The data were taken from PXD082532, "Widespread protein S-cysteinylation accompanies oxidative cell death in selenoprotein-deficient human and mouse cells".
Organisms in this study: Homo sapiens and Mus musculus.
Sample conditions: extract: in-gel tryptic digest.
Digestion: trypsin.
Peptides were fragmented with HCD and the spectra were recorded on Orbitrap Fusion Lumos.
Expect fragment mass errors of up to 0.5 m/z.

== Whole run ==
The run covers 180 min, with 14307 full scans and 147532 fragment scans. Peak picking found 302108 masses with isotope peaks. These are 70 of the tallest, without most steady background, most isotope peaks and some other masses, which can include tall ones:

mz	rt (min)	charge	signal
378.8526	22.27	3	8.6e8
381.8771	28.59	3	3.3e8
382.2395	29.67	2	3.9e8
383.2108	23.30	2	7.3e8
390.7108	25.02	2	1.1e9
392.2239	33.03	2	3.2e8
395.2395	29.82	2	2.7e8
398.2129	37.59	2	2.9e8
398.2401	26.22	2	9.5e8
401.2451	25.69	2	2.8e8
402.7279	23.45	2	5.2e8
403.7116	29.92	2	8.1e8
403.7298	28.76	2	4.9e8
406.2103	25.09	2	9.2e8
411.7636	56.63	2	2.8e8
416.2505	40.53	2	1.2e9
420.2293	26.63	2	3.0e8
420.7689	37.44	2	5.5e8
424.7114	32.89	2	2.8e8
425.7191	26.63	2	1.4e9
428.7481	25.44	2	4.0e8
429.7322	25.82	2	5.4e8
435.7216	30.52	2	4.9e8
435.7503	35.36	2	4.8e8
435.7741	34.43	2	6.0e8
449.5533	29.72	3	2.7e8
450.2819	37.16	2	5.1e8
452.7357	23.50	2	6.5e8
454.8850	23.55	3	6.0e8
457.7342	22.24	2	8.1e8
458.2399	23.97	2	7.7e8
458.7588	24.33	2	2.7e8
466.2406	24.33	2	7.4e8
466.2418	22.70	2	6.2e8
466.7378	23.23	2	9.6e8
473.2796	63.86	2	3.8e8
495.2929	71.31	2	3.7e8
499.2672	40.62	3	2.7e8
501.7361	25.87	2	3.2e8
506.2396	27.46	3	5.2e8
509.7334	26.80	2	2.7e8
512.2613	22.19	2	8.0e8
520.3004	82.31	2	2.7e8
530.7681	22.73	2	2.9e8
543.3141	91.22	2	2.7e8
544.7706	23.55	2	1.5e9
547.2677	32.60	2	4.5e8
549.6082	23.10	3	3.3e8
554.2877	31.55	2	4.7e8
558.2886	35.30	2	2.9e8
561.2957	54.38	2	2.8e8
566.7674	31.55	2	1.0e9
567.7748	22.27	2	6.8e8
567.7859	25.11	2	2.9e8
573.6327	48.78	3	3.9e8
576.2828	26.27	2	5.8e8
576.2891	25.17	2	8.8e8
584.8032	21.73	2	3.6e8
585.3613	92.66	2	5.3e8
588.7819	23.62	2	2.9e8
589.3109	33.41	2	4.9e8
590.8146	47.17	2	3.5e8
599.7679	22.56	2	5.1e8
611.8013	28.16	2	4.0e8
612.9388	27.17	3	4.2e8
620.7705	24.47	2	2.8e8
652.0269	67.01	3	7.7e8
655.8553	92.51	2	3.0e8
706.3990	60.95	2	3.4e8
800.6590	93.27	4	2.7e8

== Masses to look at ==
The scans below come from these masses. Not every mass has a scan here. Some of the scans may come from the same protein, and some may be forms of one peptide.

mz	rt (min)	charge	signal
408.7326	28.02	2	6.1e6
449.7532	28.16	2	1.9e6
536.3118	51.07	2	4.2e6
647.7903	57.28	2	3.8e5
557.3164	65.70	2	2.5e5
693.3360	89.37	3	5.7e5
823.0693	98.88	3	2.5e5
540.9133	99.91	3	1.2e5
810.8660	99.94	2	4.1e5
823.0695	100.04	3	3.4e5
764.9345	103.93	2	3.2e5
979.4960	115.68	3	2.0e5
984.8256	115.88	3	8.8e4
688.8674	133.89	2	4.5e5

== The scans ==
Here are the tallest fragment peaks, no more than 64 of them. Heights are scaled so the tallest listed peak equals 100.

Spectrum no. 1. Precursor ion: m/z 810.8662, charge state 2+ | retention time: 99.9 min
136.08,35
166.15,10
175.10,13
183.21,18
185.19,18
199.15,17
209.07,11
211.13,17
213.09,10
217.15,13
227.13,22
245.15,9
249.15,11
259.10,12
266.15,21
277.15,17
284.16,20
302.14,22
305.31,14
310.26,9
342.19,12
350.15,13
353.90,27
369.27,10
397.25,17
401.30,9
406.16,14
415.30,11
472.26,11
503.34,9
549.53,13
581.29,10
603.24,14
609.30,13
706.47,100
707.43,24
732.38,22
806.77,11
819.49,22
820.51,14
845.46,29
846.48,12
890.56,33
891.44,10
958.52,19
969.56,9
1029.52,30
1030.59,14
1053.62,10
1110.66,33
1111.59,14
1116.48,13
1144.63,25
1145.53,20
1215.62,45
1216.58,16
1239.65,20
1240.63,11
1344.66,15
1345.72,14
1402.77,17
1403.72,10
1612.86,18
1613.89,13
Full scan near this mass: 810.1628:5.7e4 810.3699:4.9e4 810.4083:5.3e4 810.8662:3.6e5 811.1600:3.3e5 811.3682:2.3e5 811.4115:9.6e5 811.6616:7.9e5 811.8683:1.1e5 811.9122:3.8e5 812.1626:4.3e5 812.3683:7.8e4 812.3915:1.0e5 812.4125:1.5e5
Best hit: M[+15.9949]EEADALIESLC[+125.0477]R (secure)
Source protein: 26S proteasome non-ATPase regulatory subunit 1 (PSMD1, Q99460, Homo sapiens)
Fragment assignments: y1 +R = 175.10, y4 +SLC[+125.0477] = 603.24, y5 +E = 732.38, y6 +I = 845.46, y7 +L = 958.52, y8 +A = 1029.52, y9 +D = 1144.63, y10 +A = 1215.62, y11 +E = 1344.66, b2 +M[+15.9949]E = 277.15, b3 +E = 406.16, b2-H2O = 259.10, a2 = 249.15, y6 M+1 = 846.48, y8 M+1 = 1030.59, y9 M+1 = 1145.53, y10 M+1 = 1216.58, y11 M+1 = 1345.72

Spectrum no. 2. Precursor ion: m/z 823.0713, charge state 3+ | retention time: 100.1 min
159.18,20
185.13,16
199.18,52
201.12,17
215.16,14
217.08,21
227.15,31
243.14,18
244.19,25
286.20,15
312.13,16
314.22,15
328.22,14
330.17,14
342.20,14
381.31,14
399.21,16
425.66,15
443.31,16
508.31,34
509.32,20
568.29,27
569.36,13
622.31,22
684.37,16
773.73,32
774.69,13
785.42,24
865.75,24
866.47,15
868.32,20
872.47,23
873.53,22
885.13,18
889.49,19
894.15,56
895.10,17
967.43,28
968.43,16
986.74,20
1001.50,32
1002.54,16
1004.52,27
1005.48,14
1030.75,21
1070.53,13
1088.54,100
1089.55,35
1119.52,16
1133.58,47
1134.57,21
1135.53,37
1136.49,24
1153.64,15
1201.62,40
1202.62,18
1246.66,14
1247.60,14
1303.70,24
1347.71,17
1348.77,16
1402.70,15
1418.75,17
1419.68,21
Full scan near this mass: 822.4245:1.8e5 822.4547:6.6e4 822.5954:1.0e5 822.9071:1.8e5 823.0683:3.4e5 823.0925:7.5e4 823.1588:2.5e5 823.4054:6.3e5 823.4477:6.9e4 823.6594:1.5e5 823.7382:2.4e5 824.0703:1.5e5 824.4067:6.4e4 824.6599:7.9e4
Best hit: TPEQC[+125.0477]PSVVSLLSESYNPHVR (secure)
Source protein: 26S proteasome non-ATPase regulatory subunit 1 (PSMD1, Q99460, Homo sapiens)
Fragment assignments: y4 = 508.31, y5 +N = 622.31, y6 +Y = 785.42, y7 +S = 872.47, y8 +E = 1001.50, y9 +S = 1088.54, y10 +L = 1201.62, y19²⁺ = 1135.53, b2 +TP = 199.18, b3 +E = 328.22, b5 +QC[+125.0477] = 684.37, b7 +PS = 868.32, b8 +V = 967.43, b10 +VS = 1153.64, b10-H2O²⁺ = 568.29, y18²⁺ or y9-H2O = 1070.53, b8 M+1 = 968.43, y8 M+1 = 1002.54, y9 M+1 = 1089.55, y10 M+1 = 1202.62

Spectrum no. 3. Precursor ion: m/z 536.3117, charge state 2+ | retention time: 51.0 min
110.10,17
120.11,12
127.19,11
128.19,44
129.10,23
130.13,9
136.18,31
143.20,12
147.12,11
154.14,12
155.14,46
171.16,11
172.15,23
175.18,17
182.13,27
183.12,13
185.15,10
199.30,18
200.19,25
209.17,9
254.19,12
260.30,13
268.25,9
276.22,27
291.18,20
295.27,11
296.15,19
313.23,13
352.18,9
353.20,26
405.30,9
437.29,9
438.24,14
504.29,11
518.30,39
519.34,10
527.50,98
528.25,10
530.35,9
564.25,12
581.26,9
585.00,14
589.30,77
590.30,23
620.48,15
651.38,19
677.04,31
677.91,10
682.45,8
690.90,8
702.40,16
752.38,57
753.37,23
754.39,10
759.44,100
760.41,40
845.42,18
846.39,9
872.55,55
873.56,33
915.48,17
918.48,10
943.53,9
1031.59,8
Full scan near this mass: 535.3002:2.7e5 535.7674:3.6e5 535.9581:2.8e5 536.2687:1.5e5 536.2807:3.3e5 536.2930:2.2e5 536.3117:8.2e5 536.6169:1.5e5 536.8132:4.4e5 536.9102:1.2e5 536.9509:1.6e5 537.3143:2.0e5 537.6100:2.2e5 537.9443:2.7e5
Best hit: QAIGIALETR (secure)
Source protein: 26S proteasome non-ATPase regulatory subunit 1 (PSMD1, Q99460, Homo sapiens)
Fragment assignments: y1 +R = 175.18, y2 +T = 276.22, y3 +E = 405.30, y4 +L = 518.30, y5 +A = 589.30, y6 +I = 702.40, y7 +G = 759.44, y8 +I = 872.55, y9 +A = 943.53, b2 +QA = 200.19, b3 +I = 313.23, b2-H2O = 182.13, b3-NH3 = 296.15, b4-H2O = 352.18, b4-NH3 = 353.20, a2 = 172.15, b3-H2O or y5²⁺ = 295.27, prec-H2O²⁺ = 527.50, y4 M+1 = 519.34, y5 M+1 = 590.30, y7 M+1 = 760.41, y8 M+1 = 873.56

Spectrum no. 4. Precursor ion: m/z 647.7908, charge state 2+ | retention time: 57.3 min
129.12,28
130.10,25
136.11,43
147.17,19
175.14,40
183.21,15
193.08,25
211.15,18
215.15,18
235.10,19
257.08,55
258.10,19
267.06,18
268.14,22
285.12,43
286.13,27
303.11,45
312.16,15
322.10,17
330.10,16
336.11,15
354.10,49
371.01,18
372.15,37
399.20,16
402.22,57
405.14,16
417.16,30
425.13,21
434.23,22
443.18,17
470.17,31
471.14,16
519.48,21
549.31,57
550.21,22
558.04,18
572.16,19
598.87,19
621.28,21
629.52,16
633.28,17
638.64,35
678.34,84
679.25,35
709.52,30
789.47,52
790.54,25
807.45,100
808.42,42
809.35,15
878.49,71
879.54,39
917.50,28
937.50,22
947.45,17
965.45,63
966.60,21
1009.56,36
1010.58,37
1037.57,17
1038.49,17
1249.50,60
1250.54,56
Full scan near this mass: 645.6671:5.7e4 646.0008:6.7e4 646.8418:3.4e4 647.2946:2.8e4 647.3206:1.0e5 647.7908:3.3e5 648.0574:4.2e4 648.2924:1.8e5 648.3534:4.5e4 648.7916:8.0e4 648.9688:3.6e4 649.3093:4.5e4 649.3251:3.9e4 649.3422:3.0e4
Best hit: C[+125.0477]TSAEEFVQR (secure)
Source protein: Pre-mRNA-splicing factor ATP-dependent RNA helicase DHX16 (DHX16, O60231, Homo sapiens)
Fragment assignments: y1 +R = 175.14, y2 +Q = 303.11, y3 +V = 402.22, y4 +F = 549.31, y5 +E = 678.34, y6 +E = 807.45, y7 +A = 878.49, y8 +S = 965.45, b2 +C[+125.0477]T = 330.10, b3 +S = 417.16, y2-H2O = 285.12, y8-H2O = 947.45, b2-H2O = 312.16, b3-H2O = 399.20, b4-H2O = 470.17, prec-H2O²⁺ = 638.64, y4 M+1 = 550.21, y5 M+1 = 679.25, y6 M+1 = 808.42, y7 M+1 = 879.54, y8 M+1 = 966.60

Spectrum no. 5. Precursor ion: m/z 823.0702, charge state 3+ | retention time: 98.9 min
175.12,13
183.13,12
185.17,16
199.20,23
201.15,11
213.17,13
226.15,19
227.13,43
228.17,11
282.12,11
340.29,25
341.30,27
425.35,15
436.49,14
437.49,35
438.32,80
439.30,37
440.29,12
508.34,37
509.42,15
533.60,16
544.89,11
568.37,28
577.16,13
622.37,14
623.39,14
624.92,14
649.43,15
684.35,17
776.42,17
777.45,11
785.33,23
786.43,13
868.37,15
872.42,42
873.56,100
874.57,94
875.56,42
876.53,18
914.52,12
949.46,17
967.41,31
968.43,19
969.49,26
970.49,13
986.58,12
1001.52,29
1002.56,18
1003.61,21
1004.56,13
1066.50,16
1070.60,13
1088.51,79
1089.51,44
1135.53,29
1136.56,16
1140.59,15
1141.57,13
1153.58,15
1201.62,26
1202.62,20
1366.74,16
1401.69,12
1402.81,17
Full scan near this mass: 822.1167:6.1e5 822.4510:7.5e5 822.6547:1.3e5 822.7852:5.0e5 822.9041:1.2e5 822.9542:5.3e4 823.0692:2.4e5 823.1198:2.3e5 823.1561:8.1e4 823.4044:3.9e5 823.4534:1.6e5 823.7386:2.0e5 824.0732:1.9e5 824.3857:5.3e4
Same precursor as scan 2. The peaks in common include scan 2's b10, y4, y5, y6, y7, y8, y9 and y10.
Best hit: TPEQC[+125.0477]PSVVSLLSESYNPHVR (secure)
Source protein: 26S proteasome non-ATPase regulatory subunit 1 (PSMD1, Q99460, Homo sapiens)
Fragment assignments: y1 +R = 175.12, y4 +PHV = 508.34, y5 +N = 622.37, y6 +Y = 785.33, y7 +S = 872.42, y8 +E = 1001.52, y9 +S = 1088.51, y9²⁺ = 544.89, y10 +L = 1201.62, y12 +SL = 1401.69, b2 +TP = 199.20, b5 +EQC[+125.0477] = 684.35, b7 +PS = 868.37, b8 +V = 967.41, b9 +V = 1066.50, b10 +S = 1153.58, b10²⁺ = 577.16, b8-H2O = 949.46, b10-H2O²⁺ = 568.37, b11-H2O²⁺ = 624.92, b16-H2O²⁺ = 914.52, y18²⁺ or y9-H2O = 1070.60, b10-H2O or y19²⁺ = 1135.53, y4 M+1 = 509.42, y6 M+1 = 786.43, b8 M+1 = 968.43, y8 M+1 = 1002.56, y9 M+1 = 1089.51, y10 M+1 = 1202.62

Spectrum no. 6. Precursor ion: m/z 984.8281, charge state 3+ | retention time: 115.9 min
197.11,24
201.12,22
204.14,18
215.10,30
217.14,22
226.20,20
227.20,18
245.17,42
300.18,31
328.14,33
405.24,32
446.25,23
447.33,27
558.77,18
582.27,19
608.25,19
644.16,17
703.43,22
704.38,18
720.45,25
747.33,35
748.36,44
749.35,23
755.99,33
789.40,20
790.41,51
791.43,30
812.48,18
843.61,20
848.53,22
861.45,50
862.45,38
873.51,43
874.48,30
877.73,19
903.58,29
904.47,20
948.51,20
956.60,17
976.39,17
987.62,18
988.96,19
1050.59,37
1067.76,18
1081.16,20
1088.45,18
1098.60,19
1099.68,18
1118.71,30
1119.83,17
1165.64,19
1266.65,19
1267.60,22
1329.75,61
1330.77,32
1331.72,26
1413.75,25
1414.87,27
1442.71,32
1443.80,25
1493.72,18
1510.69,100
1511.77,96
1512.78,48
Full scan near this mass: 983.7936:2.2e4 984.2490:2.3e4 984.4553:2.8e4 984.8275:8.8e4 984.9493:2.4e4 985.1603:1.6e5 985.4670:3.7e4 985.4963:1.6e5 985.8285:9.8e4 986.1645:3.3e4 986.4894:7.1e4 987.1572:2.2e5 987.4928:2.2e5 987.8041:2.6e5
Best hit: [+42.0106]-DGIEPGHIPGTVNIPFTDFLSQEGLEK (uncertain)
Source protein: 3-mercaptopyruvate sulfurtransferase (MPST, P25325, Homo sapiens), if the peptide is right
Fragment assignments: y4 = 446.25, y6 +QE = 703.43, y7 +S = 790.41, y8 +L = 903.58, y9 +F = 1050.59, y10 +D = 1165.64, y11 +T = 1266.65, y12 +F = 1413.75, y13 +P = 1510.69, y13²⁺ = 755.99, y14²⁺ +I = 812.48, b2 +[+42.0106]-DG = 215.10, b3 +I = 328.14, b7 = 748.36, b8 +I = 861.45, b11²⁺ +PGT = 558.77, b12²⁺ +V = 608.25, b13 +N = 1329.75, b14 +I = 1442.71, y13-NH3 = 1493.72, b2-H2O = 197.11, b11-H2O = 1098.60, a3 = 300.18, b7 M+1 = 749.35, y7 M+1 = 791.43, y8 M+1 = 904.47, b13 M+1 = 1330.77, y12 M+1 = 1414.87, b14 M+1 = 1443.80, y13 M+1 = 1511.77

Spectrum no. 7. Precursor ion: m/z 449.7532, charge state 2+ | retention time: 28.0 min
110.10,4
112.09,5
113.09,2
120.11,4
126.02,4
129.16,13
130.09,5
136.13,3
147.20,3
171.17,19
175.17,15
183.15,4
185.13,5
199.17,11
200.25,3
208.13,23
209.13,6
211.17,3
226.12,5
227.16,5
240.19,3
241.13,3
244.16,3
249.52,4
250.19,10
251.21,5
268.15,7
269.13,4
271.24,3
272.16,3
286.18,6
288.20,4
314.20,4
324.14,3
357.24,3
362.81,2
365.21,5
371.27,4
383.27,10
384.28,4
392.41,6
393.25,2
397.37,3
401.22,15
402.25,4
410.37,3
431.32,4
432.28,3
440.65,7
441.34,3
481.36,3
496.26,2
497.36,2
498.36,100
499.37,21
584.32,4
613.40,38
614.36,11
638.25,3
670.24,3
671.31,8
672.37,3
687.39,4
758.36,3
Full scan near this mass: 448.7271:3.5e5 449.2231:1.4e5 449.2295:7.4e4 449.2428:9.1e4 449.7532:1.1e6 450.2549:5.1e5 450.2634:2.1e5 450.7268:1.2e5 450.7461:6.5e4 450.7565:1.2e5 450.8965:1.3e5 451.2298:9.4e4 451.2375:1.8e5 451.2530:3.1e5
Best hit: [+42.0106]-DKDPILR (favoured); else DK[+42.0106]DPILR (outside chance)
The fragments leave the site open.
Source protein: 26S proteasome non-ATPase regulatory subunit 1 (PSMD1, Q99460, Homo sapiens)
Fragment assignments under the best match: y1 +R = 175.17, y2 +L = 288.20, y4 +PI = 498.36, y5 +D = 613.40, b2 +[+42.0106]-DK = 286.18, y2-NH3 = 271.24, b2-H2O = 268.15, y3-H2O or b3-H2O = 383.27, b3 or y3 = 401.22, y4 M+1 = 499.37, y5 M+1 = 614.36

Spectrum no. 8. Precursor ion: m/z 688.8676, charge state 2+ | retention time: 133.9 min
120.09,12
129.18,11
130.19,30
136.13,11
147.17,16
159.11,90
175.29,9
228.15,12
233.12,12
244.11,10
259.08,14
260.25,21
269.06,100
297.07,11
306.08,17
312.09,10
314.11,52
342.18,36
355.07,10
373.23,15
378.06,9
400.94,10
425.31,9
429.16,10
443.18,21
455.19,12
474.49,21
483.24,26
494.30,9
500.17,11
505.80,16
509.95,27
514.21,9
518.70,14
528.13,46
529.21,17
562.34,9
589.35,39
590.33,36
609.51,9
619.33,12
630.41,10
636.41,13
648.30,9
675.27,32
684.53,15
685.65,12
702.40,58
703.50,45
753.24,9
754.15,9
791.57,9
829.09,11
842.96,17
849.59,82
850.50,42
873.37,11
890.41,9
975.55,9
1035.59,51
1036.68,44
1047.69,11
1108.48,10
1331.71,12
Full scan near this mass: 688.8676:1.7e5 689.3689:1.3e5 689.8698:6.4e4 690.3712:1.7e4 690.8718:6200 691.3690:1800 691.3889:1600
Best hit: C[+125.0477]IWFLDTLIK (secure)
Source protein: DNA-directed RNA polymerase I subunit RPA49 (POLR1E, Q9GZS1, Homo sapiens)
Fragment assignments: y1 +K = 147.17, y2 +I = 260.25, y3 +L = 373.23, y4 +T = 474.49, y5 +D = 589.35, y6 +L = 702.40, y7 +F = 849.59, y7²⁺ = 425.31, y8 +W = 1035.59, b2 +C[+125.0477]I = 342.18, b3 +W = 528.13, b4 +F = 675.27, y1-H2O = 129.18, a2 = 314.11, a3 = 500.17, imm. F = 120.09, imm. W = 159.11, b3 M+1 = 529.21, y7 M+1 = 850.50

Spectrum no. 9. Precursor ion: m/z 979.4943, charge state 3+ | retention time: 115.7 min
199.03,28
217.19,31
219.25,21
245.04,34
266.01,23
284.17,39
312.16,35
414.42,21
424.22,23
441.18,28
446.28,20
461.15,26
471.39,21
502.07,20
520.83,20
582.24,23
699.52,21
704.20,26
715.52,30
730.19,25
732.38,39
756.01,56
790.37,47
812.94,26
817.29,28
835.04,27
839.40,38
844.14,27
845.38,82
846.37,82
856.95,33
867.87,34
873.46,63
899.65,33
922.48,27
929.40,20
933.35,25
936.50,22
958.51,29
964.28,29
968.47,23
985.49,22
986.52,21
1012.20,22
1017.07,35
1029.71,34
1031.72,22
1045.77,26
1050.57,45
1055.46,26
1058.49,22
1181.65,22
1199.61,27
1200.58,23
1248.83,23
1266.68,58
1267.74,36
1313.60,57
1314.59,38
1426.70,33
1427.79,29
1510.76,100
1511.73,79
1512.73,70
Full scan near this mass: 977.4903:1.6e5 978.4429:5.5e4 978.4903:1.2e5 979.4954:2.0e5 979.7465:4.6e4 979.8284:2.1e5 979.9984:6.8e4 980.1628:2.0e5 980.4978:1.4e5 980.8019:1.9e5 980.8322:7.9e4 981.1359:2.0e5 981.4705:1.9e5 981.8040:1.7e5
Best hit: [+26.0157]-DGIEPGHIPGTVNIPFTDFLSQEGLEK (uncertain)
Source protein: 3-mercaptopyruvate sulfurtransferase (MPST, P25325, Homo sapiens), if the peptide is right
Fragment assignments: y4 = 446.28, y7 +SQE = 790.37, y9 +FL = 1050.57, y11 +TD = 1266.68, y13 +PF = 1510.76, y13²⁺ = 756.01, y23²⁺ = 1248.83, b2 +[+26.0157]-DG = 199.03, b3 +I = 312.16, b4 +E = 441.18, b7 +PGH = 732.38, b8 +I = 845.38, b12 = 1199.61, b14 +NI = 1426.70, a3 = 284.17, b22²⁺ or b12-H2O = 1181.65, b13 or y24²⁺ = 1313.60, b12 M+1 = 1200.58, y11 M+1 = 1267.74, b14 M+1 = 1427.79, y13 M+1 = 1511.73

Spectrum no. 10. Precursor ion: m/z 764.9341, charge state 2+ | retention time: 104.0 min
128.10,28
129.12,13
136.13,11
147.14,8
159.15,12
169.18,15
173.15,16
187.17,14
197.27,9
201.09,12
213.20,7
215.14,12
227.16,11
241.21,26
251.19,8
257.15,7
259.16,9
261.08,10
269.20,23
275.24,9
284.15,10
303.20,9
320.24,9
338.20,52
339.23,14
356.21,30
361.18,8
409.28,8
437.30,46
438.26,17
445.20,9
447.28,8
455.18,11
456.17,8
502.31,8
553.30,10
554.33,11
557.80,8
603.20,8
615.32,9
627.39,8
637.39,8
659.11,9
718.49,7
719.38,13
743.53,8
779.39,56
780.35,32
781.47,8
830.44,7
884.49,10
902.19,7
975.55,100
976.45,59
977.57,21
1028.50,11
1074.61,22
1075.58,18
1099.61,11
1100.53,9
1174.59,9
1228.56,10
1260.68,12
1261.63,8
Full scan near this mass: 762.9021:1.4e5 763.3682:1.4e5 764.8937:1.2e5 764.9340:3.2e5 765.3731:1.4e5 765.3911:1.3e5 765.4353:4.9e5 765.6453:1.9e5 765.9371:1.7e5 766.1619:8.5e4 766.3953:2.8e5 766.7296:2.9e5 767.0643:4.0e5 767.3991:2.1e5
Best hit: [+42.0106]-LLSVVPVPEGYSVK (favoured)
Source protein: Adipose-secreted signaling protein (ADISSP, Q9GZN8, Homo sapiens), if the peptide is right
Fragment assignments: y1 +K = 147.14, y5 = 553.30, y7 +PE = 779.39, y9 +PV = 975.55, y10 +V = 1074.61, y12 +SV = 1260.68, b2 +[+42.0106]-LL = 269.20, b3 +S = 356.21, b4 +V = 455.18, b5 +V = 554.33, b2-H2O = 251.19, b3-H2O = 338.20, b4-H2O = 437.30, b8-NH3 = 830.44, a1 = 128.10, a2 = 241.21, imm. Y = 136.13, b4-H2O M+1 = 438.26, y7 M+1 = 780.35, y9 M+1 = 976.45, y10 M+1 = 1075.58, y12 M+1 = 1261.63

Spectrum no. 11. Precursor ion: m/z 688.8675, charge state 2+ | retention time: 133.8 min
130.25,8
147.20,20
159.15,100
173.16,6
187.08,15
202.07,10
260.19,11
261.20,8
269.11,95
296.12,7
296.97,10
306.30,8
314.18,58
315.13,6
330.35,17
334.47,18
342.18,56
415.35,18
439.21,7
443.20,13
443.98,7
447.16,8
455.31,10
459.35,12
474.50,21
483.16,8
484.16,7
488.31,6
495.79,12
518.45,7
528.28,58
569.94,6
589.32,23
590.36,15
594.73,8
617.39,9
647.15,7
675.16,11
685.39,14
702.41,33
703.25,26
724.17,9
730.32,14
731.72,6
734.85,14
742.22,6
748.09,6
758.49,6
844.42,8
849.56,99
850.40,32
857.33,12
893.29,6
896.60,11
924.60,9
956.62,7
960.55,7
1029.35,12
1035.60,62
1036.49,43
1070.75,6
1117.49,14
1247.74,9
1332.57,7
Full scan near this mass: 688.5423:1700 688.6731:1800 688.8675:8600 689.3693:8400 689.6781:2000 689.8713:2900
The same precursor as scan 8 and at about the same time. Recurring here: that scan's b4, y1, y2, y4, y5, y6, y7 and y8.
Best hit: C[+125.0477]IWFLDTLIK (secure)
Source protein: DNA-directed RNA polymerase I subunit RPA49 (POLR1E, Q9GZS1, Homo sapiens)
Fragment assignments: y1 +K = 147.20, y2 +I = 260.19, y4 +TL = 474.50, y5 +D = 589.32, y6 +L = 702.41, y7 +F = 849.56, y8 +W = 1035.60, y8²⁺ = 518.45, b2 +C[+125.0477]I = 342.18, b3 +W = 528.28, b4 +F = 675.16, b8 = 1117.49, y1-NH3 = 130.25, y6-NH3 = 685.39, a2 = 314.18, a4 = 647.15, imm. W = 159.15, y7 M+1 = 850.40, y8 M+1 = 1036.49

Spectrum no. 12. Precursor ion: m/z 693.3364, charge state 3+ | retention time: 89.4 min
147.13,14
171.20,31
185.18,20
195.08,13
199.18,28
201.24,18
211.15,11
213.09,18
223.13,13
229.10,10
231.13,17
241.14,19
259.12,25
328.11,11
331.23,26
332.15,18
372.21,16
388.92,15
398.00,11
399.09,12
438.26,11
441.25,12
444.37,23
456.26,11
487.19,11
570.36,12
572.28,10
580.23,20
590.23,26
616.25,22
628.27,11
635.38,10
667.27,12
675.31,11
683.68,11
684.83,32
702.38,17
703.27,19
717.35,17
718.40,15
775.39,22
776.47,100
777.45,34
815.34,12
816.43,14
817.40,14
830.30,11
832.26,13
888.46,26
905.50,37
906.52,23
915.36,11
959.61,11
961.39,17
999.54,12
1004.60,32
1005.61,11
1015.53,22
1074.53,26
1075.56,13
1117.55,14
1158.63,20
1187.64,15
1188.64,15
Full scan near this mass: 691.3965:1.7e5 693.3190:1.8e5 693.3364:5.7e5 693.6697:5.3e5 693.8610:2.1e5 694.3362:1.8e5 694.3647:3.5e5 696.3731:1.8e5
Best hit: [+42.0106]-DTSEDIEELVEPVAAHGPK (probable)
Source protein: 26S proteasome non-ATPase regulatory subunit 1 (PSMD1, Q99460, Homo sapiens)
Fragment assignments: y1 +K = 147.13, y4 +HGP = 438.26, y6 +AA = 580.23, y8 +PV = 776.47, y8²⁺ = 388.92, y9 +E = 905.50, y10 +V = 1004.60, b2 +[+42.0106]-DT = 259.12, b5 +SED = 590.23, b6 +I = 703.27, b7 +E = 832.26, b8 +E = 961.39, b9 +L = 1074.53, y9-NH3 = 888.46, b2-H2O = 241.14, b3-H2O = 328.11, a2 = 231.13, a6 = 675.31, y8 M+1 = 777.45, y9 M+1 = 906.52, y10 M+1 = 1005.61, b9 M+1 = 1075.56

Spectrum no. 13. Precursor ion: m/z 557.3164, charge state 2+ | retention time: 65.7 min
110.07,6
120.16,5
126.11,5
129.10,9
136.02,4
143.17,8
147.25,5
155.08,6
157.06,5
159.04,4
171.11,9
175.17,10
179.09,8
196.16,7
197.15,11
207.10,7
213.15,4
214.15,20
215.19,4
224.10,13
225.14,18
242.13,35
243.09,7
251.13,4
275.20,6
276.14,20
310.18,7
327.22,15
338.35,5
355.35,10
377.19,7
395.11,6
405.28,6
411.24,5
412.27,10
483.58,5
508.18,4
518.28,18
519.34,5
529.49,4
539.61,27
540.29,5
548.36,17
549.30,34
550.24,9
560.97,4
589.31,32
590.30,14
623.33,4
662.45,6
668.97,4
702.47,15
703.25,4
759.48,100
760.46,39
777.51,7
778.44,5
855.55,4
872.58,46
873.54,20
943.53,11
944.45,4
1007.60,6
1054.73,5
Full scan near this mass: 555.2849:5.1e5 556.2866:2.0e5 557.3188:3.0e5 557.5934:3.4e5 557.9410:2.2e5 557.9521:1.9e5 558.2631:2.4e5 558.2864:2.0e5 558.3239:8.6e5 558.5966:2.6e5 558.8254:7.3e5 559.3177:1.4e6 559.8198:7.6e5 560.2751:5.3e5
Against scan 3, the neutral mass is about 42.01 Da heavier. The peaks in common include scan 3's y2, y3, y4, y5, y6, y7, y8 and y9. Shifted by that mass: scan 3's b2 to 242.13, b3 to 355.35.
Best hit: [+42.0106]-QAIGIALETR (favoured)
Source protein: 26S proteasome non-ATPase regulatory subunit 1 (PSMD1, Q99460, Homo sapiens), if the peptide is right
Fragment assignments: y1 +R = 175.17, y2 +T = 276.14, y3 +E = 405.28, y4 +L = 518.28, y5 +A = 589.31, y6 +I = 702.47, y7 +G = 759.48, y8 +I = 872.58, y9 +A = 943.53, b1 +[+42.0106]-Q = 171.11, b2 +A = 242.13, b3 +I = 355.35, b4 +G = 412.27, y1-H2O = 157.06, y8-NH3 = 855.55, b2-H2O = 224.10, b2-NH3 = 225.14, b3-NH3 = 338.35, a1 = 143.17, a2 = 214.15, a3 = 327.22, prec-H2O²⁺ = 548.36, y4 M+1 = 519.34, y5 M+1 = 590.30, y7 M+1 = 760.46, y8 M+1 = 873.54, y9 M+1 = 944.45

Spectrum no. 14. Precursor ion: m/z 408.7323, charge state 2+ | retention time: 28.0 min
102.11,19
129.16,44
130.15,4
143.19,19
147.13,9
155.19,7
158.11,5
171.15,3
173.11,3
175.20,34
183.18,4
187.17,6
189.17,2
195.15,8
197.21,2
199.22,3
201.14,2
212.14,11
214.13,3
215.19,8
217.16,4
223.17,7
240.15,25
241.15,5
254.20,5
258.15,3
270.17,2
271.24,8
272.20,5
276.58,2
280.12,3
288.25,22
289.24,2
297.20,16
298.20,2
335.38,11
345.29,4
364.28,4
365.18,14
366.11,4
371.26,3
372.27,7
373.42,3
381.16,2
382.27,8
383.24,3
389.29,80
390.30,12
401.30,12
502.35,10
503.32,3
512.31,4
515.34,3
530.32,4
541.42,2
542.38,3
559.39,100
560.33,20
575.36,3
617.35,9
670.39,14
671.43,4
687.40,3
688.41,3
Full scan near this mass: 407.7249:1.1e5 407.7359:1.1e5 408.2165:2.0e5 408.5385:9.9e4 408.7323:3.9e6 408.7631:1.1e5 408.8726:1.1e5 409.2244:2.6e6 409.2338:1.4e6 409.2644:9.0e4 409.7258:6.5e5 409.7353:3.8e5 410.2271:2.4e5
Best hit: QEGGLGKK (favoured); else QEGLGGKK (outside chance); else AEGGLLTR (outside chance); else EQGITLR (outside chance)
Source protein: Kinectin (Ktn1, Q61595, Mus musculus), if the peptide is right
Fragment assignments under the best match: y1 +K = 147.13, y5 = 502.35, y6 +G = 559.39, b2 +QE = 258.15, b4 +GG = 372.27, b7 +LGK = 670.39, y1-H2O = 129.16, b2-H2O = 240.15, b3-H2O = 297.20, y5 M+1 = 503.32, y6 M+1 = 560.33

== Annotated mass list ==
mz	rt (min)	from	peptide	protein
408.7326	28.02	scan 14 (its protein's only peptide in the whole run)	QEGGLGKK (uncertain)	Ktn1, if the peptide is right (rests on one peptide)
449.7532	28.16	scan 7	[+42.0106]-DKDPILR (site uncertain)	PSMD1
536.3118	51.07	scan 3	QAIGIALETR	PSMD1
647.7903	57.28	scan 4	C[+125.0477]TSAEEFVQR	DHX16
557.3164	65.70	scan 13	[+42.0106]-QAIGIALETR (uncertain)	PSMD1, if the peptide is right
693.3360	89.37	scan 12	[+42.0106]-DTSEDIEELVEPVAAHGPK	PSMD1
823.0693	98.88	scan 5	TPEQC[+125.0477]PSVVSLLSESYNPHVR	PSMD1
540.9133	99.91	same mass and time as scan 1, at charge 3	M[+15.9949]EEADALIESLC[+125.0477]R	PSMD1
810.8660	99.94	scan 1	M[+15.9949]EEADALIESLC[+125.0477]R	PSMD1
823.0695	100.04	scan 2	TPEQC[+125.0477]PSVVSLLSESYNPHVR	PSMD1
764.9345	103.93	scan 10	[+42.0106]-LLSVVPVPEGYSVK (uncertain)	ADISSP, if the peptide is right
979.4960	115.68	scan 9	[+26.0157]-DGIEPGHIPGTVNIPFTDFLSQEGLEK (only a guess)	MPST, if the peptide is right
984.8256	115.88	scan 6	[+42.0106]-DGIEPGHIPGTVNIPFTDFLSQEGLEK (uncertain)	MPST, if the peptide is right
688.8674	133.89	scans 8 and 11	C[+125.0477]IWFLDTLIK	POLR1E

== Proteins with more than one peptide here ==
- Scans 1, 2, 3, 5, 7 and 12: 5 peptides of 26S proteasome non-ATPase regulatory subunit 1 (PSMD1, Q99460, Homo sapiens). These scans cover residues 149-158, 560-579, 629-649 and 916-934 of its 953 residues. Scan 13 may belong here too.